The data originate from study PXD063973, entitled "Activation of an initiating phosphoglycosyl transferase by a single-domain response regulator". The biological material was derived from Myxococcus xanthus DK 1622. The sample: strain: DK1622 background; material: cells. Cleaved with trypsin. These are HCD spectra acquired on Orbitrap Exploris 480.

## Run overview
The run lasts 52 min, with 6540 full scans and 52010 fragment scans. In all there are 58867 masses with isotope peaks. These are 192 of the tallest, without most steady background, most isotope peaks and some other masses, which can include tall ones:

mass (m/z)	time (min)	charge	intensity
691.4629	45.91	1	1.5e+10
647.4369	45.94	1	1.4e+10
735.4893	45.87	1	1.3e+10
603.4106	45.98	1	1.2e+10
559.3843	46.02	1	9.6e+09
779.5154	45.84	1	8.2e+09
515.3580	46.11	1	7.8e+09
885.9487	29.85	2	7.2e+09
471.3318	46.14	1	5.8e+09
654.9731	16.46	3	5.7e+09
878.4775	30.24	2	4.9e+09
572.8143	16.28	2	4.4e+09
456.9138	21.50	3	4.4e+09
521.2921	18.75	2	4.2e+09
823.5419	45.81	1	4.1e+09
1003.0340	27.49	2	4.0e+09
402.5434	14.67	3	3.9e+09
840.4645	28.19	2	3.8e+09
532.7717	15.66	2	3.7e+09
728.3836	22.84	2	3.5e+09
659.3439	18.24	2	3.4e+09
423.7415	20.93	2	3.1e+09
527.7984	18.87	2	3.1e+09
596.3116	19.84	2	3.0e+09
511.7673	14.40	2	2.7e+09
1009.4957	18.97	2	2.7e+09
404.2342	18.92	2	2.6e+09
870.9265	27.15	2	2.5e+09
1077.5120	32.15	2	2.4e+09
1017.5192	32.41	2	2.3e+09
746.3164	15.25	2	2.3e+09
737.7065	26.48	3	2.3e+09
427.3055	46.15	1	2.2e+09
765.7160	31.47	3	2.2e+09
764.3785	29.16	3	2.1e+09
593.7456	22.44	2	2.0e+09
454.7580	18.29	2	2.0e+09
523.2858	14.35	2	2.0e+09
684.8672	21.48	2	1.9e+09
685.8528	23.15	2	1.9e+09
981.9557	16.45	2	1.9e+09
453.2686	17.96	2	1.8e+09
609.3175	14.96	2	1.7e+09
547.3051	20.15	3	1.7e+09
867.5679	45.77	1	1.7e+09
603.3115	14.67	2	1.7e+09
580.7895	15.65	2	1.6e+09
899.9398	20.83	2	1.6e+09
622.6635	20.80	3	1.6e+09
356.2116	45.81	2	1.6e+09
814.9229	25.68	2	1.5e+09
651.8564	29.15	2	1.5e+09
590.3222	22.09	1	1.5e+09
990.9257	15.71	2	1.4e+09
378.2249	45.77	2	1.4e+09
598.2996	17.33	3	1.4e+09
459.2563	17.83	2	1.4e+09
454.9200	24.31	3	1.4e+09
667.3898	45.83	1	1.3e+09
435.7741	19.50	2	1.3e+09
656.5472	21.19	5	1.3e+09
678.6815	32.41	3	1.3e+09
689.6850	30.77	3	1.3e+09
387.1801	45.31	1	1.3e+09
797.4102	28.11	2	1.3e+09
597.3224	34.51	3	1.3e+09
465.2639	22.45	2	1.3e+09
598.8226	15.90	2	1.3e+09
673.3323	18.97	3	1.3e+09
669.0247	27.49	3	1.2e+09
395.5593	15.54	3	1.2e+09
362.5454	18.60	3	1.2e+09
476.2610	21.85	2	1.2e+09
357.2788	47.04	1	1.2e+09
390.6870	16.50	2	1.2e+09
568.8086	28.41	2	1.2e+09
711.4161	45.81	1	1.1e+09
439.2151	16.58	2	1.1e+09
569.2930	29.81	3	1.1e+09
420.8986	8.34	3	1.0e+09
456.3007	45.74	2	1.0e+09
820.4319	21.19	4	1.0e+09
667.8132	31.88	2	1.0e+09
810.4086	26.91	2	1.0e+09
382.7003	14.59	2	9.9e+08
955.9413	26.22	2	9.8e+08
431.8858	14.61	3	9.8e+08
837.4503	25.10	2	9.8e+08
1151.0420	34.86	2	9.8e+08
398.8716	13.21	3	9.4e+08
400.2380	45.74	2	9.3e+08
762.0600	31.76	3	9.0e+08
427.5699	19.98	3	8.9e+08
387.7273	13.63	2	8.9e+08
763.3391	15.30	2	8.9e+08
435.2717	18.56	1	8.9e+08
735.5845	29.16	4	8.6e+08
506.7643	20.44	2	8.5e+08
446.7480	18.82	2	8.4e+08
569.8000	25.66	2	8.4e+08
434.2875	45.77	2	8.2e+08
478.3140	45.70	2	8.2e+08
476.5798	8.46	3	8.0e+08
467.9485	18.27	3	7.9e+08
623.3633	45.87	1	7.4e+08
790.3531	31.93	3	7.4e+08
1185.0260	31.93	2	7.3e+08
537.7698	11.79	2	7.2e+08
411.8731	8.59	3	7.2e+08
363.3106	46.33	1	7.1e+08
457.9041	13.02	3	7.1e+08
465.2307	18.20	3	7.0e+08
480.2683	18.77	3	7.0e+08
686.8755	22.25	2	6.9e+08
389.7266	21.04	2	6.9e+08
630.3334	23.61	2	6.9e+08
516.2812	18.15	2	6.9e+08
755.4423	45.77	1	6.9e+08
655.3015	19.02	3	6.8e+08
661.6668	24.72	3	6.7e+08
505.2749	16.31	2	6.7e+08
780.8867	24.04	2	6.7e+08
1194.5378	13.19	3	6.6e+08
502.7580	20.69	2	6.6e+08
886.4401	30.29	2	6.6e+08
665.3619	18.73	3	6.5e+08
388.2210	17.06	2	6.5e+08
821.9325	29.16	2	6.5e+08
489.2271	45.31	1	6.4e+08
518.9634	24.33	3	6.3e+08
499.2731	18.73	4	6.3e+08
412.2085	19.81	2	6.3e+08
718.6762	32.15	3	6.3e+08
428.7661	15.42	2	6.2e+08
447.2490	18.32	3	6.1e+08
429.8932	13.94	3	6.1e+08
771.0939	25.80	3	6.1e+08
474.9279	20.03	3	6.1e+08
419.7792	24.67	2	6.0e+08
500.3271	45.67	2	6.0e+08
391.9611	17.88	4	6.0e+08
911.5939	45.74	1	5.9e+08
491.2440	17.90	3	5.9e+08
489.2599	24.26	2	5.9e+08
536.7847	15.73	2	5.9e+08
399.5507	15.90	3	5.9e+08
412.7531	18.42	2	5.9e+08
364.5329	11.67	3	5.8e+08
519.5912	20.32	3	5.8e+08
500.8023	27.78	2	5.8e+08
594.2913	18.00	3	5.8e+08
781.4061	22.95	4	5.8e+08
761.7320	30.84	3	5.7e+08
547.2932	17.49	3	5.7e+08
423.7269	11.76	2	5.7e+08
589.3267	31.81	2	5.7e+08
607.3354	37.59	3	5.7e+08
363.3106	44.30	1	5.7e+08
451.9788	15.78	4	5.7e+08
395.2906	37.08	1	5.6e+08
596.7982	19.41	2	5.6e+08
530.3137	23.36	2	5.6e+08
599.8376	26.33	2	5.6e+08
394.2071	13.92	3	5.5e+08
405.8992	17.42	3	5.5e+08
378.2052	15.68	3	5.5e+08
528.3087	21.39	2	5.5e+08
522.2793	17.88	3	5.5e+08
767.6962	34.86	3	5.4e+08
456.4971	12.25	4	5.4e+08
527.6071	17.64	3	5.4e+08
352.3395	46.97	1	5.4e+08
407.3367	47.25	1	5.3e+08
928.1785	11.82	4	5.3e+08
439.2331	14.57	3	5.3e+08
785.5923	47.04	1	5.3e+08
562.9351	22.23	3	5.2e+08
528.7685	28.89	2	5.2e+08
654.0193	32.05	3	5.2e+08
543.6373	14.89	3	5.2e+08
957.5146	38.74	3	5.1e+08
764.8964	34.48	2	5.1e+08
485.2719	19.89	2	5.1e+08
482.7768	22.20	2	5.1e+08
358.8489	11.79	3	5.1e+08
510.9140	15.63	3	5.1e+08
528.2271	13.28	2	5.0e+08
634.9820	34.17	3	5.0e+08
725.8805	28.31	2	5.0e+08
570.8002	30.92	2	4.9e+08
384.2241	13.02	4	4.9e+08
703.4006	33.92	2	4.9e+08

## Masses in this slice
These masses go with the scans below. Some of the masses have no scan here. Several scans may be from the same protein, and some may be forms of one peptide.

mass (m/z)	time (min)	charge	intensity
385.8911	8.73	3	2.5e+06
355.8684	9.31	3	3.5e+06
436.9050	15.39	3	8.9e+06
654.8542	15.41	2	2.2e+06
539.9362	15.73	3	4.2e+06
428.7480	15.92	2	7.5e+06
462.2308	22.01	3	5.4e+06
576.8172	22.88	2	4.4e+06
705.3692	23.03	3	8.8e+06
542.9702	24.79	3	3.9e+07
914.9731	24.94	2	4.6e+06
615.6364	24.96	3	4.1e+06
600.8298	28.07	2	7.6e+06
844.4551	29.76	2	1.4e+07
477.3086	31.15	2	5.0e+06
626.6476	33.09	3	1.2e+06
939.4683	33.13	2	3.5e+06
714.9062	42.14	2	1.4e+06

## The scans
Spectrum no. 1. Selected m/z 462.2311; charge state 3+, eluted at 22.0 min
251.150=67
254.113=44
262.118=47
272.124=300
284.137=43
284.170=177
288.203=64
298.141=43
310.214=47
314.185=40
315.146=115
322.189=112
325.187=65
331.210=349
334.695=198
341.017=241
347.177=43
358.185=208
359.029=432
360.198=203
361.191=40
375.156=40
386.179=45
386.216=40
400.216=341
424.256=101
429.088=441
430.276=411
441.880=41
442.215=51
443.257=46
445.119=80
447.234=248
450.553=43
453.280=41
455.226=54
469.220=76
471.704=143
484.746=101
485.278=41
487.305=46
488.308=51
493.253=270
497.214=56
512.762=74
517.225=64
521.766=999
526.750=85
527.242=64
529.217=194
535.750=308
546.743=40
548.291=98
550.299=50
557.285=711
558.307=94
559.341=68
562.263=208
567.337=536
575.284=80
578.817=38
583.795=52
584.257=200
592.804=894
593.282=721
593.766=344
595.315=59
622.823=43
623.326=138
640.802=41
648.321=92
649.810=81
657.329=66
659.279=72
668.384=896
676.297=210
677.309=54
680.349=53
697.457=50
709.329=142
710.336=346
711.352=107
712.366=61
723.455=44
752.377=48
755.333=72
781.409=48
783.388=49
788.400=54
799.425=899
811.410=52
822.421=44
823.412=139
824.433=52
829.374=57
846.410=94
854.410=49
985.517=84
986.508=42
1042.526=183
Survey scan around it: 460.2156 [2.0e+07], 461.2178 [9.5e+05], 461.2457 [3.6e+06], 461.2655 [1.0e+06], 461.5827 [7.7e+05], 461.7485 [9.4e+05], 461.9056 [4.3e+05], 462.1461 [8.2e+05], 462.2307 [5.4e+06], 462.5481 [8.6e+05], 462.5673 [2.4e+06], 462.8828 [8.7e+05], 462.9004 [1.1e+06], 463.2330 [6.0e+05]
Marked peaks: 331.210 = y3 | 430.276 = y4 | 567.337 = y5 | 284.170 = y5^2+ | 668.384 = y6 | 334.695 = y6^2+ | 799.425 = y7 | 400.216 = y7^2+ | 493.253 = y8^2+ | 1042.526 = y9 | 521.766 = y9^2+ | 557.285 = y10^2+ | 592.804 = y11^2+ | 657.329 = y12^2+ | 272.124 = b3 | 314.185 = y3-NH3 | 781.409 = y7-H2O | 484.746 = y8-NH3^2+ | 512.762 = y9-H2O^2+ | 583.795 = y11-H2O^2+ | 648.321 = y12-H2O^2+ | 254.113 = b3-H2O | 315.146 = int AGW | 469.220 = int MTHV
Leading candidate: AEAAGWMTHVVGR (99%)
From: Polyketide synthase type I (MXAN_4526, Q1D3S9)

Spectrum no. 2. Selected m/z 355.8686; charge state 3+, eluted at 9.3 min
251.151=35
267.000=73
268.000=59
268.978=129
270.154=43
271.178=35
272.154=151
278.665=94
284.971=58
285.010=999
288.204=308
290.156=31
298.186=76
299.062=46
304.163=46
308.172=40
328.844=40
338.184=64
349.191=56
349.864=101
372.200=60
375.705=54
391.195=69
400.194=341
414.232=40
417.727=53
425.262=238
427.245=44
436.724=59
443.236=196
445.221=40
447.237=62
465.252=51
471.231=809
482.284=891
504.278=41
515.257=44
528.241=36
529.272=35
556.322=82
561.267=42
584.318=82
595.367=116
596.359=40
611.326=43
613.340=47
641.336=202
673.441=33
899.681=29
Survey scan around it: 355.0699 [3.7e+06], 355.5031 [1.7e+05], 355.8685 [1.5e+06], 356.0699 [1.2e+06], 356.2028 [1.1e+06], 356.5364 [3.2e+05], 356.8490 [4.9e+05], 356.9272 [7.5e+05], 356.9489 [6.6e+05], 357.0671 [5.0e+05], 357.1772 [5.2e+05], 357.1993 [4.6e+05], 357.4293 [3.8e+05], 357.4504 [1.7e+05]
Marked peaks: 288.204 = y2 | 425.262 = y3 | 482.284 = y4 | 595.367 = y5 | 298.186 = y5^2+ | 400.194 = b4 | 471.231 = b5 | 584.318 = b6 | 641.336 = b7 | 271.178 = y2-NH3 | 465.252 = y4-NH3 | 372.200 = a4 | 443.236 = a5 | 556.322 = a6 | 613.340 = a7 | 349.864 = precursor-H2O^3+ | 251.151 = int HL | 308.172 = int LGH
Leading candidate: GRGEALGHLR (99%)
From: Polyketide synthase type I (MXAN_4526, Q1D3S9)

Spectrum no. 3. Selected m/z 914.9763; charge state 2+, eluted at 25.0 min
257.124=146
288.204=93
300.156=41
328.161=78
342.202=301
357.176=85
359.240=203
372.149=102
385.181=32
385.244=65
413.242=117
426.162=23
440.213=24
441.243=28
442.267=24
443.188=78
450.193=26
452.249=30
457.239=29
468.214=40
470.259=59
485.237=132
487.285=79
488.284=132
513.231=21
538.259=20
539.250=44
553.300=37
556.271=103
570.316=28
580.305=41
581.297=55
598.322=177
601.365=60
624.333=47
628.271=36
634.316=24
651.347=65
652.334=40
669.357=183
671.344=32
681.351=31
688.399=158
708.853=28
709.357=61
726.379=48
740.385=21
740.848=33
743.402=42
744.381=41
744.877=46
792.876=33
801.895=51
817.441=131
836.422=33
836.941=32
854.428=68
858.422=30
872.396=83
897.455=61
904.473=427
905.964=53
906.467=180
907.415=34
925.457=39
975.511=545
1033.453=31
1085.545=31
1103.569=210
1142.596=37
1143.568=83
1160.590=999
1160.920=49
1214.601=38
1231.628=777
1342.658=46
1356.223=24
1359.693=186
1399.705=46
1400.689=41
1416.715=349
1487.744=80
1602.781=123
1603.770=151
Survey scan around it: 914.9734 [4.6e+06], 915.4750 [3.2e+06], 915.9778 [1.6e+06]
Marked peaks: 288.204 = y2 | 359.240 = y3 | 488.284 = y4 | 601.365 = y5 | 688.399 = y6 | 817.441 = y7 | 904.473 = y8 | 975.511 = y9 | 1103.569 = y10 | 1160.590 = y11 | 1231.628 = y12 | 1359.693 = y13 | 1416.715 = y14 | 708.853 = y14^2+ | 1487.744 = y15 | 744.381 = y15^2+ | 1602.781 = y16 | 801.895 = y16^2+ | 858.422 = y17^2+ | 342.202 = b3 | 413.242 = b4 | 470.259 = b5 | 598.322 = b6 | 669.357 = b7 | 726.379 = b8 | 854.428 = b9 | 1085.545 = y10-H2O | 1142.596 = y11-H2O | 1143.568 = y11-NH3 | 1214.601 = y12-NH3 | 1342.658 = y13-NH3 | 671.344 = y13-H2O^2+ | 792.876 = y16-H2O^2+ | 452.249 = b5-H2O | 580.305 = b6-H2O | 581.297 = b6-NH3 | 651.347 = b7-H2O | 652.334 = b7-NH3 | 709.357 = b8-NH3 | 836.422 = b9-H2O | 385.244 = a4 | 442.267 = a5 | 905.964 = precursor-H2O^2+ | 906.467 = precursor-NH3^2+ | 257.124 = int AGQ | 300.156 = int LDA | 328.161 = int AGQA | 357.176 = int LDAG | 372.149 = int DAGQ | 385.181 = int QAGQ | 744.877 = y15^2+ isotope
Leading candidate: LLDAGQAGQASESLEAIR (99%)
From: Polyketide synthase type I (MXAN_4526, Q1D3S9)

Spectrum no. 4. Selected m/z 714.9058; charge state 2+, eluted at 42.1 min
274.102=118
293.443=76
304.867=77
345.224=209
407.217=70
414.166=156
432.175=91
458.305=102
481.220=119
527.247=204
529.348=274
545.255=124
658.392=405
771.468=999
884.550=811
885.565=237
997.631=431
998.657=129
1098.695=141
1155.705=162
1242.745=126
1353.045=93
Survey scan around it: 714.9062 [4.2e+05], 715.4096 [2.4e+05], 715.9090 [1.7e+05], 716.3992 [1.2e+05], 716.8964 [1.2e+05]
Marked peaks: 345.224 = y3 | 458.305 = y4 | 529.348 = y5 | 658.392 = y6 | 771.468 = y7 | 884.550 = y8 | 997.631 = y9 | 1098.695 = y10 | 1155.705 = y11 | 1242.745 = y12 | 274.102 = b3 | 432.175 = b5 | 545.255 = b6 | 414.166 = b5-H2O | 527.247 = b6-H2O
Leading candidate: DASGTLLLEALGLR (99%)
From: Polyketide synthase type I (MXAN_4526, Q1D3S9)

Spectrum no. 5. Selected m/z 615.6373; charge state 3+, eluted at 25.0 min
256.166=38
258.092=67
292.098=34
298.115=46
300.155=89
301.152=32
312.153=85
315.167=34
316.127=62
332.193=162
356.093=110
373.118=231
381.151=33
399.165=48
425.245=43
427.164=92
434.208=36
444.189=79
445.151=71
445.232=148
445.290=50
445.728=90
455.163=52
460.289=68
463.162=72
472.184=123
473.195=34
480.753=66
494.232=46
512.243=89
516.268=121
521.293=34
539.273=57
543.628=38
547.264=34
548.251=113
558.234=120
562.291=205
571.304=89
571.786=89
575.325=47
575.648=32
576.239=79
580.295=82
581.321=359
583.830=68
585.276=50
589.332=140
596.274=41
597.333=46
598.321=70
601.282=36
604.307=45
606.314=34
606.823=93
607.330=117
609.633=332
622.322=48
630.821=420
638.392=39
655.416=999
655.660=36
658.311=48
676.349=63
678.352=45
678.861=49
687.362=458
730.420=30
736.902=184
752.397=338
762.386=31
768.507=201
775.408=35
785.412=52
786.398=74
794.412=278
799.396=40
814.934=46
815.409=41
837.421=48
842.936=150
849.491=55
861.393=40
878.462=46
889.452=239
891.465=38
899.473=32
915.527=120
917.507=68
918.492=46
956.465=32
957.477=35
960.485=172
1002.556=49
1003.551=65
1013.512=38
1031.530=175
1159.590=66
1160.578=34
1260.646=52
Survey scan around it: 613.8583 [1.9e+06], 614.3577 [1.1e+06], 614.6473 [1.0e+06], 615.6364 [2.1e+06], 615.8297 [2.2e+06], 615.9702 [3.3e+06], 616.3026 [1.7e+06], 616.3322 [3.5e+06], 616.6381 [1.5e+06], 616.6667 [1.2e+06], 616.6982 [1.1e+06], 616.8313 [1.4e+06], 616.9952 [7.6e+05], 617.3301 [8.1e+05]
Marked peaks: 460.289 = y4 | 589.332 = y5 | 752.397 = y6 | 889.452 = y7 | 445.232 = y7^2+ | 960.485 = y8 | 480.753 = y8^2+ | 1031.530 = y9 | 516.268 = y9^2+ | 1159.590 = y10 | 580.295 = y10^2+ | 1260.646 = y11 | 630.821 = y11^2+ | 687.362 = y12^2+ | 736.902 = y13^2+ | 794.412 = y14^2+ | 842.936 = y15^2+ | 562.291 = y15^3+ | 258.092 = b2 | 373.118 = b3 | 472.184 = b4 | 585.276 = b5 | 956.465 = b9 | 547.264 = b10^2+ | 1013.512 = y9-H2O | 571.786 = y10-NH3^2+ | 678.352 = y12-H2O^2+ | 678.861 = y12-NH3^2+ | 785.412 = y14-H2O^2+ | 444.189 = a4 | 609.633 = precursor-H2O^3+ | 301.152 = int TQA | 957.477 = b9 isotope
Leading candidate: C[Carbamidomethyl]PDVLTQAAHYETLAR (99%)
From: Polyketide synthase type I (MXAN_4526, Q1D3S9)

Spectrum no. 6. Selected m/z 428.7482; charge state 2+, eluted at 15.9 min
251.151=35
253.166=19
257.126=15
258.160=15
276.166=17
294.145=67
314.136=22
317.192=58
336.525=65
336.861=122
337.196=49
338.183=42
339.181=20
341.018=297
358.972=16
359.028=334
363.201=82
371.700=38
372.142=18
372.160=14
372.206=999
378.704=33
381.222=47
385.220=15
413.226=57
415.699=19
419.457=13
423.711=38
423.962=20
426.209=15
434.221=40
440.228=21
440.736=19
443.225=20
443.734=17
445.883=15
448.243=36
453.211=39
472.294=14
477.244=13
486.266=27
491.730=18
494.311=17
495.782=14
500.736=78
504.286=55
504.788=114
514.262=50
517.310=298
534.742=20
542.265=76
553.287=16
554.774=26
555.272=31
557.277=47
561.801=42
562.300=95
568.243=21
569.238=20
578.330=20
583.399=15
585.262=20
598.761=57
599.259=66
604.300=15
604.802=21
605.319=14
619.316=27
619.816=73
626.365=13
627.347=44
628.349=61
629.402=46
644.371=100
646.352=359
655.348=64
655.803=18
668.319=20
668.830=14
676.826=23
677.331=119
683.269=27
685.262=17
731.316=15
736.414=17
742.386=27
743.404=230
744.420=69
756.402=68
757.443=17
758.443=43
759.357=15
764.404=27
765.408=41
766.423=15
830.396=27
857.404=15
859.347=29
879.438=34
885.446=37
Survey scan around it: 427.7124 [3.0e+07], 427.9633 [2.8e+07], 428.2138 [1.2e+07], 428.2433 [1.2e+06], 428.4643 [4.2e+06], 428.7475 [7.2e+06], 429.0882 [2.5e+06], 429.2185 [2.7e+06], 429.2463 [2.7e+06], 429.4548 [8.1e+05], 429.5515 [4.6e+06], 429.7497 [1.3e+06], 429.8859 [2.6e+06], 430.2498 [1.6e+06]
Marked peaks: 317.192 = y3 | 517.310 = y5 | 646.352 = y6 | 743.404 = y7 | 372.206 = y7^2+ | 363.201 = y7-H2O^2+ | 314.136 = int PES
Leading candidate: LPESLAAR (90%)
From: Polyketide synthase type I (MXAN_4526, Q1D3S9)
Apparently also in the isolation window: TAIDETLEHTR/3 at m/z 429.22, with 276.166 = y2 | 413.226 = y3 | 542.265 = y4 | 655.348 = y5 | 756.402 = y6 | 885.446 = y7

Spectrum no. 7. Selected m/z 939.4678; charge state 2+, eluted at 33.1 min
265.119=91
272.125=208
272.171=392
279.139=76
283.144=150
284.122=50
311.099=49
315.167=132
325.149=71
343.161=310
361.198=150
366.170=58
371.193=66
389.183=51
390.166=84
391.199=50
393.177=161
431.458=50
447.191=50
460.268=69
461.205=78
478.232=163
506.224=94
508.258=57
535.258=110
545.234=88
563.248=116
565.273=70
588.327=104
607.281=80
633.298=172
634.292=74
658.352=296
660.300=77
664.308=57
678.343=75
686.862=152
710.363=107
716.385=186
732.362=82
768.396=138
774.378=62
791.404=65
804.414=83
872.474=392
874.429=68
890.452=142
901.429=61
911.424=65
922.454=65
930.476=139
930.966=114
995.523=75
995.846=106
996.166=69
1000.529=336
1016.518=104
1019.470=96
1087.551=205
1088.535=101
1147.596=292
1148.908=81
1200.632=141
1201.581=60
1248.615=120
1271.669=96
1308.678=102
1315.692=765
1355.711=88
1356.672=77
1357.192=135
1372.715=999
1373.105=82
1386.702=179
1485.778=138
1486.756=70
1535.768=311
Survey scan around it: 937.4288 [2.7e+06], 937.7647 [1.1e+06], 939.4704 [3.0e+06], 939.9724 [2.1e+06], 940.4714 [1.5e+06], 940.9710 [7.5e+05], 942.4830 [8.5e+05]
Marked peaks: 361.198 = y2 | 460.268 = y3 | 588.327 = y4 | 716.385 = y5 | 872.474 = y7 | 1000.529 = y8 | 1147.596 = y9 | 1315.692 = y11 | 658.352 = y11^2+ | 1372.715 = y12 | 686.862 = y12^2+ | 1535.768 = y13 | 768.396 = y13^2+ | 272.125 = b3 | 343.161 = b4 | 506.224 = b5 | 563.248 = b6 | 660.300 = b7 | 678.343 = y12-NH3^2+ | 325.149 = b4-H2O | 545.234 = b6-H2O | 315.167 = a4 | 478.232 = a5 | 930.476 = precursor-H2O^2+ | 930.966 = precursor-NH3^2+ | 389.183 = int AYGP | 391.199 = int GVAY
Leading candidate: N[Deamidated]GVAYGPAFQGVQQVWR (95%)
From: Polyketide synthase type I (MXAN_4526, Q1D3S9)

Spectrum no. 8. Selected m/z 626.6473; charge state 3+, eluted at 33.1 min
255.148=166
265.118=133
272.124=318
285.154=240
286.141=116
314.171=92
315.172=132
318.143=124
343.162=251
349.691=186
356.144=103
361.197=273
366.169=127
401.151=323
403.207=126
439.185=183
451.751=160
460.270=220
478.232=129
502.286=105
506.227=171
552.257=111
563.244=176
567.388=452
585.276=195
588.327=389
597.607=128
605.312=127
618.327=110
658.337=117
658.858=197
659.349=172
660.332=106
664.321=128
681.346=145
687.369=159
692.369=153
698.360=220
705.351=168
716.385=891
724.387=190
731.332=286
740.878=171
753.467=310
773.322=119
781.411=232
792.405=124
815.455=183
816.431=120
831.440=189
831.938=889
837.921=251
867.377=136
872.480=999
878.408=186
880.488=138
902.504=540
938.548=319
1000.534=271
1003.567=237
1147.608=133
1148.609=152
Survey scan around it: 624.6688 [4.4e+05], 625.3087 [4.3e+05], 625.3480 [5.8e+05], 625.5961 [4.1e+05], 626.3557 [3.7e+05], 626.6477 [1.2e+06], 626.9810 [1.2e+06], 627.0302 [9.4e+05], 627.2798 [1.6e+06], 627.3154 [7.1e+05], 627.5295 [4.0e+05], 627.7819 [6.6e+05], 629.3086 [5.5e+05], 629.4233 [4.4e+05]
Same neutral mass as scan 7, in a different charge state and at about the same time. The peaks in common include that scan's b6, y2, y3, y4, y5, y7, y8 and y9.
Marked peaks: 361.197 = y2 | 460.270 = y3 | 588.327 = y4 | 716.385 = y5 | 815.455 = y6 | 872.480 = y7 | 1000.534 = y8 | 1147.608 = y9 | 272.124 = b3 | 343.162 = b4 | 506.227 = b5 | 563.244 = b6 | 731.332 = b8 | 878.408 = b9 | 478.232 = a5 | 285.154 = int QGV | 318.143 = int YGP | 1148.609 = y9 isotope
Leading candidate: N[Deamidated]GVAYGPAFQGVQQVWR (98%)
From: Polyketide synthase type I (MXAN_4526, Q1D3S9)

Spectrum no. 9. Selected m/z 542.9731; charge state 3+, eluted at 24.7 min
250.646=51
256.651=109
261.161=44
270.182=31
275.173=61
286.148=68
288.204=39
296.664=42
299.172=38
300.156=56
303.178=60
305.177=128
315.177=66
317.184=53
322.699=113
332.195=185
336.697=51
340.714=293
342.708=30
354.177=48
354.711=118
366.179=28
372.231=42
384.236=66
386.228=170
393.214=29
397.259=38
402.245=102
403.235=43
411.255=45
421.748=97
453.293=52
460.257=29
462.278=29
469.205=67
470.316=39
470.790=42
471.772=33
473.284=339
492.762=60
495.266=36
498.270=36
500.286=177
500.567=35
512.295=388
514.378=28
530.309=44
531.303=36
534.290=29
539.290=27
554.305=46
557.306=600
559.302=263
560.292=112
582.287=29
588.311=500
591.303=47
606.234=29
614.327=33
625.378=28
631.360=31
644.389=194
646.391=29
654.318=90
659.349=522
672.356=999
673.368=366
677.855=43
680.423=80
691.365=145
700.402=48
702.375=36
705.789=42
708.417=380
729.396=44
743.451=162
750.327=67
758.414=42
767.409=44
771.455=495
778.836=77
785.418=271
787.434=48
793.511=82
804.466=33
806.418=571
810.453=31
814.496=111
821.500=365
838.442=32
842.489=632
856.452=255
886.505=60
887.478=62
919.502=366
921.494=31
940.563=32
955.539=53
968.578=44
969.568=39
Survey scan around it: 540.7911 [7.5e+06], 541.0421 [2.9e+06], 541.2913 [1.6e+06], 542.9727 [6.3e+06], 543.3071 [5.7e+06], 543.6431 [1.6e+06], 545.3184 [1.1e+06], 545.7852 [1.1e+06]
Marked peaks: 303.178 = y2 | 402.245 = y3 | 473.284 = y4 | 588.311 = y5 | 659.349 = y6 | 806.418 = y7 | 919.502 = y8 | 460.257 = y8^2+ | 700.402 = y12^2+ | 384.236 = b3 | 512.295 = b4 | 256.651 = b4^2+ | 305.177 = b5^2+ | 708.417 = b6 | 354.711 = b6^2+ | 821.500 = b7 | 411.255 = b7^2+ | 968.578 = b8 | 495.266 = b4-NH3 | 296.664 = b5-NH3^2+ | 680.423 = a6 | 793.511 = a7 | 299.172 = int AVQ | 332.195 = int LFA
Leading candidate: NLRQPVLFADAVQR (99%)
From: Polyketide synthase type I (MXAN_4526, Q1D3S9)

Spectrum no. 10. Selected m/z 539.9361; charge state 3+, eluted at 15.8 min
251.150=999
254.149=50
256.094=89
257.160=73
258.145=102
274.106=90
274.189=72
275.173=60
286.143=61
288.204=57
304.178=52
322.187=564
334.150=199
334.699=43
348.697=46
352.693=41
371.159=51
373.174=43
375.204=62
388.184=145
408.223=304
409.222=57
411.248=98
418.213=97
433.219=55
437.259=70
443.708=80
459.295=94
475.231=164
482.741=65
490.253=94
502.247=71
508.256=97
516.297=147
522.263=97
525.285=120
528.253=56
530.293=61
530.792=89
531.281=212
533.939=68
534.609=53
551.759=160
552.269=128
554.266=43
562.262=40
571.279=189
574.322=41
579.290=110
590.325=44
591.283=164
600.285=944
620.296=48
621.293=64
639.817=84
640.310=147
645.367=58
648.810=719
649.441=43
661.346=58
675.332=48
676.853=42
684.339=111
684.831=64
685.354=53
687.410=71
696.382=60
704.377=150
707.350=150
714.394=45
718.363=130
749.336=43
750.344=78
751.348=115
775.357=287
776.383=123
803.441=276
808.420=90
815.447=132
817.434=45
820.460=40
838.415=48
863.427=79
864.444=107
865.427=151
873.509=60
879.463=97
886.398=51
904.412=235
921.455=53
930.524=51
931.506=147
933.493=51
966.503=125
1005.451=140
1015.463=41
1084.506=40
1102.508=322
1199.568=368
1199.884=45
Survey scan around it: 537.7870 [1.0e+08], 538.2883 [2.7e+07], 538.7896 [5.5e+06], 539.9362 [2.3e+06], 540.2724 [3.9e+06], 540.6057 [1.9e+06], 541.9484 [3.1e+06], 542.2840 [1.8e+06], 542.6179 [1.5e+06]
Marked peaks: 274.189 = y2 | 411.248 = y3 | 571.279 = y4 | 286.143 = y4^2+ | 775.357 = y6 | 388.184 = y6^2+ | 904.412 = y7 | 1005.451 = y8 | 1102.508 = y9 | 551.759 = y9^2+ | 1199.568 = y10 | 600.285 = y10^2+ | 648.810 = y11^2+ | 684.339 = y12^2+ | 251.150 = b2 | 322.187 = b3 | 516.297 = b5 | 714.394 = b7 | 257.160 = y2-NH3 | 886.398 = y7-H2O | 443.708 = y7-H2O^2+ | 1084.506 = y9-H2O | 591.283 = y10-H2O^2+ | 639.817 = y11-H2O^2+ | 640.310 = y11-NH3^2+ | 675.332 = y12-H2O^2+ | 304.178 = b3-H2O | 696.382 = b7-H2O | 348.697 = b7-H2O^2+ | 533.939 = precursor-H2O^3+
Leading candidate: LHAPPPTEGFC[Carbamidomethyl]HVR (99%)
From: Polyketide synthase type I (MXAN_4526, Q1D3S9)

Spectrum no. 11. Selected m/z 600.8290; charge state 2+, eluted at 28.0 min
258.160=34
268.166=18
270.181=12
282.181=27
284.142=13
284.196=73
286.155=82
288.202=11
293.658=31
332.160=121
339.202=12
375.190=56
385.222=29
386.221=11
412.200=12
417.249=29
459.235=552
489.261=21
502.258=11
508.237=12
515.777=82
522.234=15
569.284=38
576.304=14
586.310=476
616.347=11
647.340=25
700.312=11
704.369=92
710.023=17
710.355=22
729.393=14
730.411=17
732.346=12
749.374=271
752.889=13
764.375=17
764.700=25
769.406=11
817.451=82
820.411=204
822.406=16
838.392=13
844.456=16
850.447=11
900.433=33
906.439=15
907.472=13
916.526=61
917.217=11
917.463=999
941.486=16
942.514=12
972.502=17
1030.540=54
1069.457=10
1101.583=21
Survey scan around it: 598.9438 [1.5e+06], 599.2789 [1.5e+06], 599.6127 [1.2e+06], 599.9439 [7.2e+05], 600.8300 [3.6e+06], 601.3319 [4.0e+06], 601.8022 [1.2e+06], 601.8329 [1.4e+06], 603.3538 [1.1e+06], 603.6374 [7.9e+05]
Marked peaks: 489.261 = y3 | 586.310 = y4 | 749.374 = y5 | 375.190 = y5^2+ | 820.411 = y6 | 917.463 = y7 | 459.235 = y7^2+ | 1030.540 = y8 | 515.777 = y8^2+ | 1101.583 = y9 | 284.196 = b3 | 286.155 = y2-NH3 | 569.284 = y4-NH3 | 732.346 = y5-NH3 | 900.433 = y7-NH3 | 282.181 = int ALP | 284.142 = int PW | 332.160 = int PAY | 412.200 = int PWQ
Leading candidate: VALPAYPWQR (99%)
From: Polyketide synthase type I (MXAN_4526, Q1D3S9)

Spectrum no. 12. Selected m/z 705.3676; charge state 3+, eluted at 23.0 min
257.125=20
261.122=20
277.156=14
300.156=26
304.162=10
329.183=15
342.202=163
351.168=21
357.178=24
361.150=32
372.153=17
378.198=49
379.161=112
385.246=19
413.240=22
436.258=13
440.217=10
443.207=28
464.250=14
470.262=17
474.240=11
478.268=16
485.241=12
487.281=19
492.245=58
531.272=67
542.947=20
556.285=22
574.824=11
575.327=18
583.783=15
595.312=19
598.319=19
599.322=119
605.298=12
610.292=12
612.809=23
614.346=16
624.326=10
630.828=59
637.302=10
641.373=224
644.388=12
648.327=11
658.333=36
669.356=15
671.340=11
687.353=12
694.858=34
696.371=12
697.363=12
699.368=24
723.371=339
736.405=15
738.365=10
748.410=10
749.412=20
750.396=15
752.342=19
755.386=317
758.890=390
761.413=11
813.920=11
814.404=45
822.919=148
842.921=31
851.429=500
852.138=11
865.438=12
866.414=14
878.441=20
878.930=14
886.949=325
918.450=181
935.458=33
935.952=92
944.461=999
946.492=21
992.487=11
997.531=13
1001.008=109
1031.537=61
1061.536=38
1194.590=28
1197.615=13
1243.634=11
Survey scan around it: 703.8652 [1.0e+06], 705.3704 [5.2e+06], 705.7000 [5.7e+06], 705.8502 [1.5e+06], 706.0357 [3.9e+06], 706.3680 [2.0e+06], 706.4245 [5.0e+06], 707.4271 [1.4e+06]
Relative to scan 3, the neutral mass is about 285.14 Da heavier. Recurring here: scan 3's b3, b4, b5, b6 and b7. Shifted by that mass, divided by the ion's charge: that scan's y3 to 644.388 (y5 here), y14^2+ to 851.429 (y16^2+ here), y15^2+ to 886.949 (y17^2+ here), y16^2+ to 944.461 (y18^2+ here), y17^2+ to 1001.008 (y19^2+ here).
Marked peaks: 304.162 = y2 | 644.388 = y5 | 595.312 = y10^2+ | 630.828 = y11^2+ | 694.858 = y12^2+ | 723.371 = y13^2+ | 758.890 = y14^2+ | 822.919 = y15^2+ | 851.429 = y16^2+ | 886.949 = y17^2+ | 944.461 = y18^2+ | 1001.008 = y19^2+ | 342.202 = b3 | 413.240 = b4 | 470.262 = b5 | 598.319 = b6 | 669.356 = b7 | 478.268 = y8-H2O^2+ | 1243.634 = y11-NH3 | 813.920 = y15-H2O^2+ | 814.404 = y15-NH3^2+ | 842.921 = y16-NH3^2+ | 878.441 = y17-NH3^2+ | 935.458 = y18-H2O^2+ | 935.952 = y18-NH3^2+ | 992.487 = y19-NH3^2+ | 385.246 = a4 | 699.368 = precursor-H2O^3+ | 257.125 = int AGQ | 300.156 = int LDA | 357.178 = int LDAG | 372.153 = int DAGQ
Leading candidate: LLDAGQAGQASESLEAIRER (99%)
From: Polyketide synthase type I (MXAN_4526, Q1D3S9)

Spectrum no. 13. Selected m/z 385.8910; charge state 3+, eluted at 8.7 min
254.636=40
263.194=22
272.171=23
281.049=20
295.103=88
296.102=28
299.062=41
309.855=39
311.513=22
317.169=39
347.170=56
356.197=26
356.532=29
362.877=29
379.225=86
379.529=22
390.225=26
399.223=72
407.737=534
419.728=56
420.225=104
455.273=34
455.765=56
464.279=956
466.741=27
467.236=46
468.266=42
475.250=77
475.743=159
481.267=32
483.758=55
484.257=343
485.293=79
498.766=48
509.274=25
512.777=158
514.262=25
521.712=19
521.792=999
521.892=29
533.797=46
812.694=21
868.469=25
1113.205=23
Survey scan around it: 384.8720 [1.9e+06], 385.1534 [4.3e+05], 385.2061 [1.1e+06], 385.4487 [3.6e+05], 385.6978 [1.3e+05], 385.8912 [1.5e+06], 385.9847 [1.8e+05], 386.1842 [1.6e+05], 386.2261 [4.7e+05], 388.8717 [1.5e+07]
Marked peaks: 485.293 = y4 | 379.225 = y7^2+ | 407.737 = y8^2+ | 464.279 = y9^2+ | 309.855 = y9^3+ | 521.792 = y10^2+ | 399.223 = b4 | 468.266 = y4-NH3 | 455.273 = y9-H2O^2+ | 455.765 = y9-NH3^2+
Leading candidate: IDLGGSKPGRR (99%)
From: Polyketide synthase type I (MXAN_4526, Q1D3S9)

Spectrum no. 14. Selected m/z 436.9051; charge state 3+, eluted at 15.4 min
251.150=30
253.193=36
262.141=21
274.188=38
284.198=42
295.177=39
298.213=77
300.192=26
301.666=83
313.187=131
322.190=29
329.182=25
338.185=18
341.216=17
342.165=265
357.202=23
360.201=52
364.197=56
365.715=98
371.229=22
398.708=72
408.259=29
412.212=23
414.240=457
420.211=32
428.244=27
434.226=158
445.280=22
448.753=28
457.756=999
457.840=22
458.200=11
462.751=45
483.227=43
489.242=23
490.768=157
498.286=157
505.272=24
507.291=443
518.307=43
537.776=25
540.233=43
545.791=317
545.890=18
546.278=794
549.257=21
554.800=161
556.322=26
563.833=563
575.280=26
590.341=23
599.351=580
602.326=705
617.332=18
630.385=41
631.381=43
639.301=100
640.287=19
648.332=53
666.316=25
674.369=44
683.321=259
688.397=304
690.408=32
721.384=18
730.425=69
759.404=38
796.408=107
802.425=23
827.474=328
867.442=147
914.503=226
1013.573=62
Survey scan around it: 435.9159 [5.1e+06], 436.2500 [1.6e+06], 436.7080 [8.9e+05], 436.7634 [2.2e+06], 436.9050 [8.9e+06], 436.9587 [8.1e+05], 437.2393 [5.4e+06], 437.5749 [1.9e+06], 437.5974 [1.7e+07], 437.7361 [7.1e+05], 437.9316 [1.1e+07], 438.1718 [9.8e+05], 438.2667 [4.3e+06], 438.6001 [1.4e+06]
Marked peaks: 360.201 = y3 | 489.242 = y4 | 683.321 = y6 | 342.165 = y6^2+ | 796.408 = y7 | 398.708 = y7^2+ | 867.442 = y8 | 434.226 = y8^2+ | 490.768 = y9^2+ | 554.800 = y10^2+ | 329.182 = b3 | 545.791 = y10-H2O^2+ | 546.278 = y10-NH3^2+ | 313.187 = int QLA | 322.190 = int ALH | 341.216 = int VQL
Leading candidate: TVQLALHGEQGR (99%)
From: Polyketide synthase type I (MXAN_4526, Q1D3S9)
Apparently also in the isolation window: IAIVSPKPQTTR/3 at m/z 437.60, with 298.213 = b3 | 505.272 = y4 | 602.326 = y5 | 730.425 = y6 | 827.474 = y7 | 914.503 = y8 | 1013.573 = y9

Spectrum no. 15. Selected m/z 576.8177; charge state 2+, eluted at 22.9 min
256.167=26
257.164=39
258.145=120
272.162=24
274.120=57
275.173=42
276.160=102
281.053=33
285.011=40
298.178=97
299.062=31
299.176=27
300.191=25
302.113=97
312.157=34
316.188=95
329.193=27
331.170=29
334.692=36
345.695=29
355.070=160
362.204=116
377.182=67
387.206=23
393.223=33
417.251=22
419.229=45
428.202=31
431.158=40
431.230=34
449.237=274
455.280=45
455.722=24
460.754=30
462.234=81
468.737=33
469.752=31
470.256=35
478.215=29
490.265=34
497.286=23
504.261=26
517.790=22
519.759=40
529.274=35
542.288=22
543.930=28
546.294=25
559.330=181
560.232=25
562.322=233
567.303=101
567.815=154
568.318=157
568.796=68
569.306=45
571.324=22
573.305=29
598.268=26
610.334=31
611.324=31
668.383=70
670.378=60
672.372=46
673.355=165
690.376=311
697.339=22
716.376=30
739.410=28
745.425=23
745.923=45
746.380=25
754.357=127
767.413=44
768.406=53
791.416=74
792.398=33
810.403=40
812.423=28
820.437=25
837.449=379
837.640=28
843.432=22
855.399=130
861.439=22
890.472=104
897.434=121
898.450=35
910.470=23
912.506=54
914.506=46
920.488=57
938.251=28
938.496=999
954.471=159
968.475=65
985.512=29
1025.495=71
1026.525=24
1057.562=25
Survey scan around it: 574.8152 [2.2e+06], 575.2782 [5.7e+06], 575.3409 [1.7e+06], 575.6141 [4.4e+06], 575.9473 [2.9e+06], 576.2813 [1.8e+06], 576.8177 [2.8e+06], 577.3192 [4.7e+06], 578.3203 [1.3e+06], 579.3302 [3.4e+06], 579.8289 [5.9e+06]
Marked peaks: 275.173 = y2 | 362.204 = y3 | 449.237 = y4 | 562.322 = y5 | 690.376 = y6 | 345.695 = y6^2+ | 837.449 = y7 | 419.229 = y7^2+ | 938.496 = y8 | 469.752 = y8^2+ | 316.188 = b3 | 257.164 = y2-H2O | 258.145 = y2-NH3 | 431.230 = y4-H2O | 672.372 = y6-H2O | 673.355 = y6-NH3 | 920.488 = y8-H2O | 298.178 = b3-H2O | 573.305 = b5-H2O | 861.439 = b8-NH3 | 567.815 = precursor-H2O^2+ | 377.182 = int TFQ | 490.265 = int LTFQ | 470.256 = y8^2+ isotope | 568.318 = precursor-H2O^2+ isotope
Leading candidate: TLTFQLSSQK (99%)
From: Polyketide synthase type I (MXAN_4526, Q1D3S9)

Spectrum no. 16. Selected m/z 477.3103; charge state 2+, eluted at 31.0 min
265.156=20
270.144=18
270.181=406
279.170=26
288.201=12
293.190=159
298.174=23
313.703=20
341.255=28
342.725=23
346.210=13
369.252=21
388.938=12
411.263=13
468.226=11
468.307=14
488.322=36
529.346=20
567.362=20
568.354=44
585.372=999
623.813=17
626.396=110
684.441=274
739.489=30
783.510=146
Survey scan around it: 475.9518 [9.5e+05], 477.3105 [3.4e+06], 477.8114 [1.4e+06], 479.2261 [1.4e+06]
Marked peaks: 288.201 = y2 | 488.322 = y4 | 585.372 = y5 | 293.190 = y5^2+ | 684.441 = y6 | 342.725 = y6^2+ | 783.510 = y7 | 270.181 = b3 | 369.252 = b4 | 567.362 = y5-H2O | 341.255 = a4 | 468.307 = precursor-H2O^2+ | 298.174 = int PSL | 411.263 = int PSLL
Leading candidate: GLVVPSLLR (99%)
From: Polyketide synthase type I (MXAN_4526, Q1D3S9)

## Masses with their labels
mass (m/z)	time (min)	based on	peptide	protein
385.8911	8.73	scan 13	IDLGGSKPGRR	Polyketide synthase type I (Q1D3S9)
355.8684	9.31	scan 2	GRGEALGHLR	Polyketide synthase type I (Q1D3S9)
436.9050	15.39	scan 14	TVQLALHGEQGR	Polyketide synthase type I (Q1D3S9)
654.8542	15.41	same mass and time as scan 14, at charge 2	TVQLALHGEQGR	Polyketide synthase type I (Q1D3S9)
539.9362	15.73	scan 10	LHAPPPTEGFC[Carbamidomethyl]HVR	Polyketide synthase type I (Q1D3S9)
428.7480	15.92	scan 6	LPESLAAR	Polyketide synthase type I (Q1D3S9)
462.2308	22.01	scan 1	AEAAGWMTHVVGR	Polyketide synthase type I (Q1D3S9)
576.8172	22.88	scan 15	TLTFQLSSQK	Polyketide synthase type I (Q1D3S9)
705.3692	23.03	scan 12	LLDAGQAGQASESLEAIRER	Polyketide synthase type I (Q1D3S9)
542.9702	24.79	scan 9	NLRQPVLFADAVQR	Polyketide synthase type I (Q1D3S9)
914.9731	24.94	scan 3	LLDAGQAGQASESLEAIR	Polyketide synthase type I (Q1D3S9)
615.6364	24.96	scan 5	C[Carbamidomethyl]PDVLTQAAHYETLAR	Polyketide synthase type I (Q1D3S9)
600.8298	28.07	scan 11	VALPAYPWQR	Polyketide synthase type I (Q1D3S9)
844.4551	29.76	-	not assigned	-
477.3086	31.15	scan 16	GLVVPSLLR	Polyketide synthase type I (Q1D3S9)
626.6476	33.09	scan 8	N[Deamidated]GVAYGPAFQGVQQVWR	Polyketide synthase type I (Q1D3S9)
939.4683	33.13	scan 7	N[Deamidated]GVAYGPAFQGVQQVWR	Polyketide synthase type I (Q1D3S9)
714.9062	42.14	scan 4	DASGTLLLEALGLR	Polyketide synthase type I (Q1D3S9)

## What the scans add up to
- Scans 1, 2, 3, 4, 5, 6, 7, 8, 9, 10, 11, 12, 13, 14, 15 and 16: 15 peptides of Polyketide synthase type I (MXAN_4526, Q1D3S9). These scans cover residues 809-822, 857-865, 900-909, 1017-1051, 1054-1124, 1168-1181, 1201-1214 and 1283-1293 of its 2146 residues.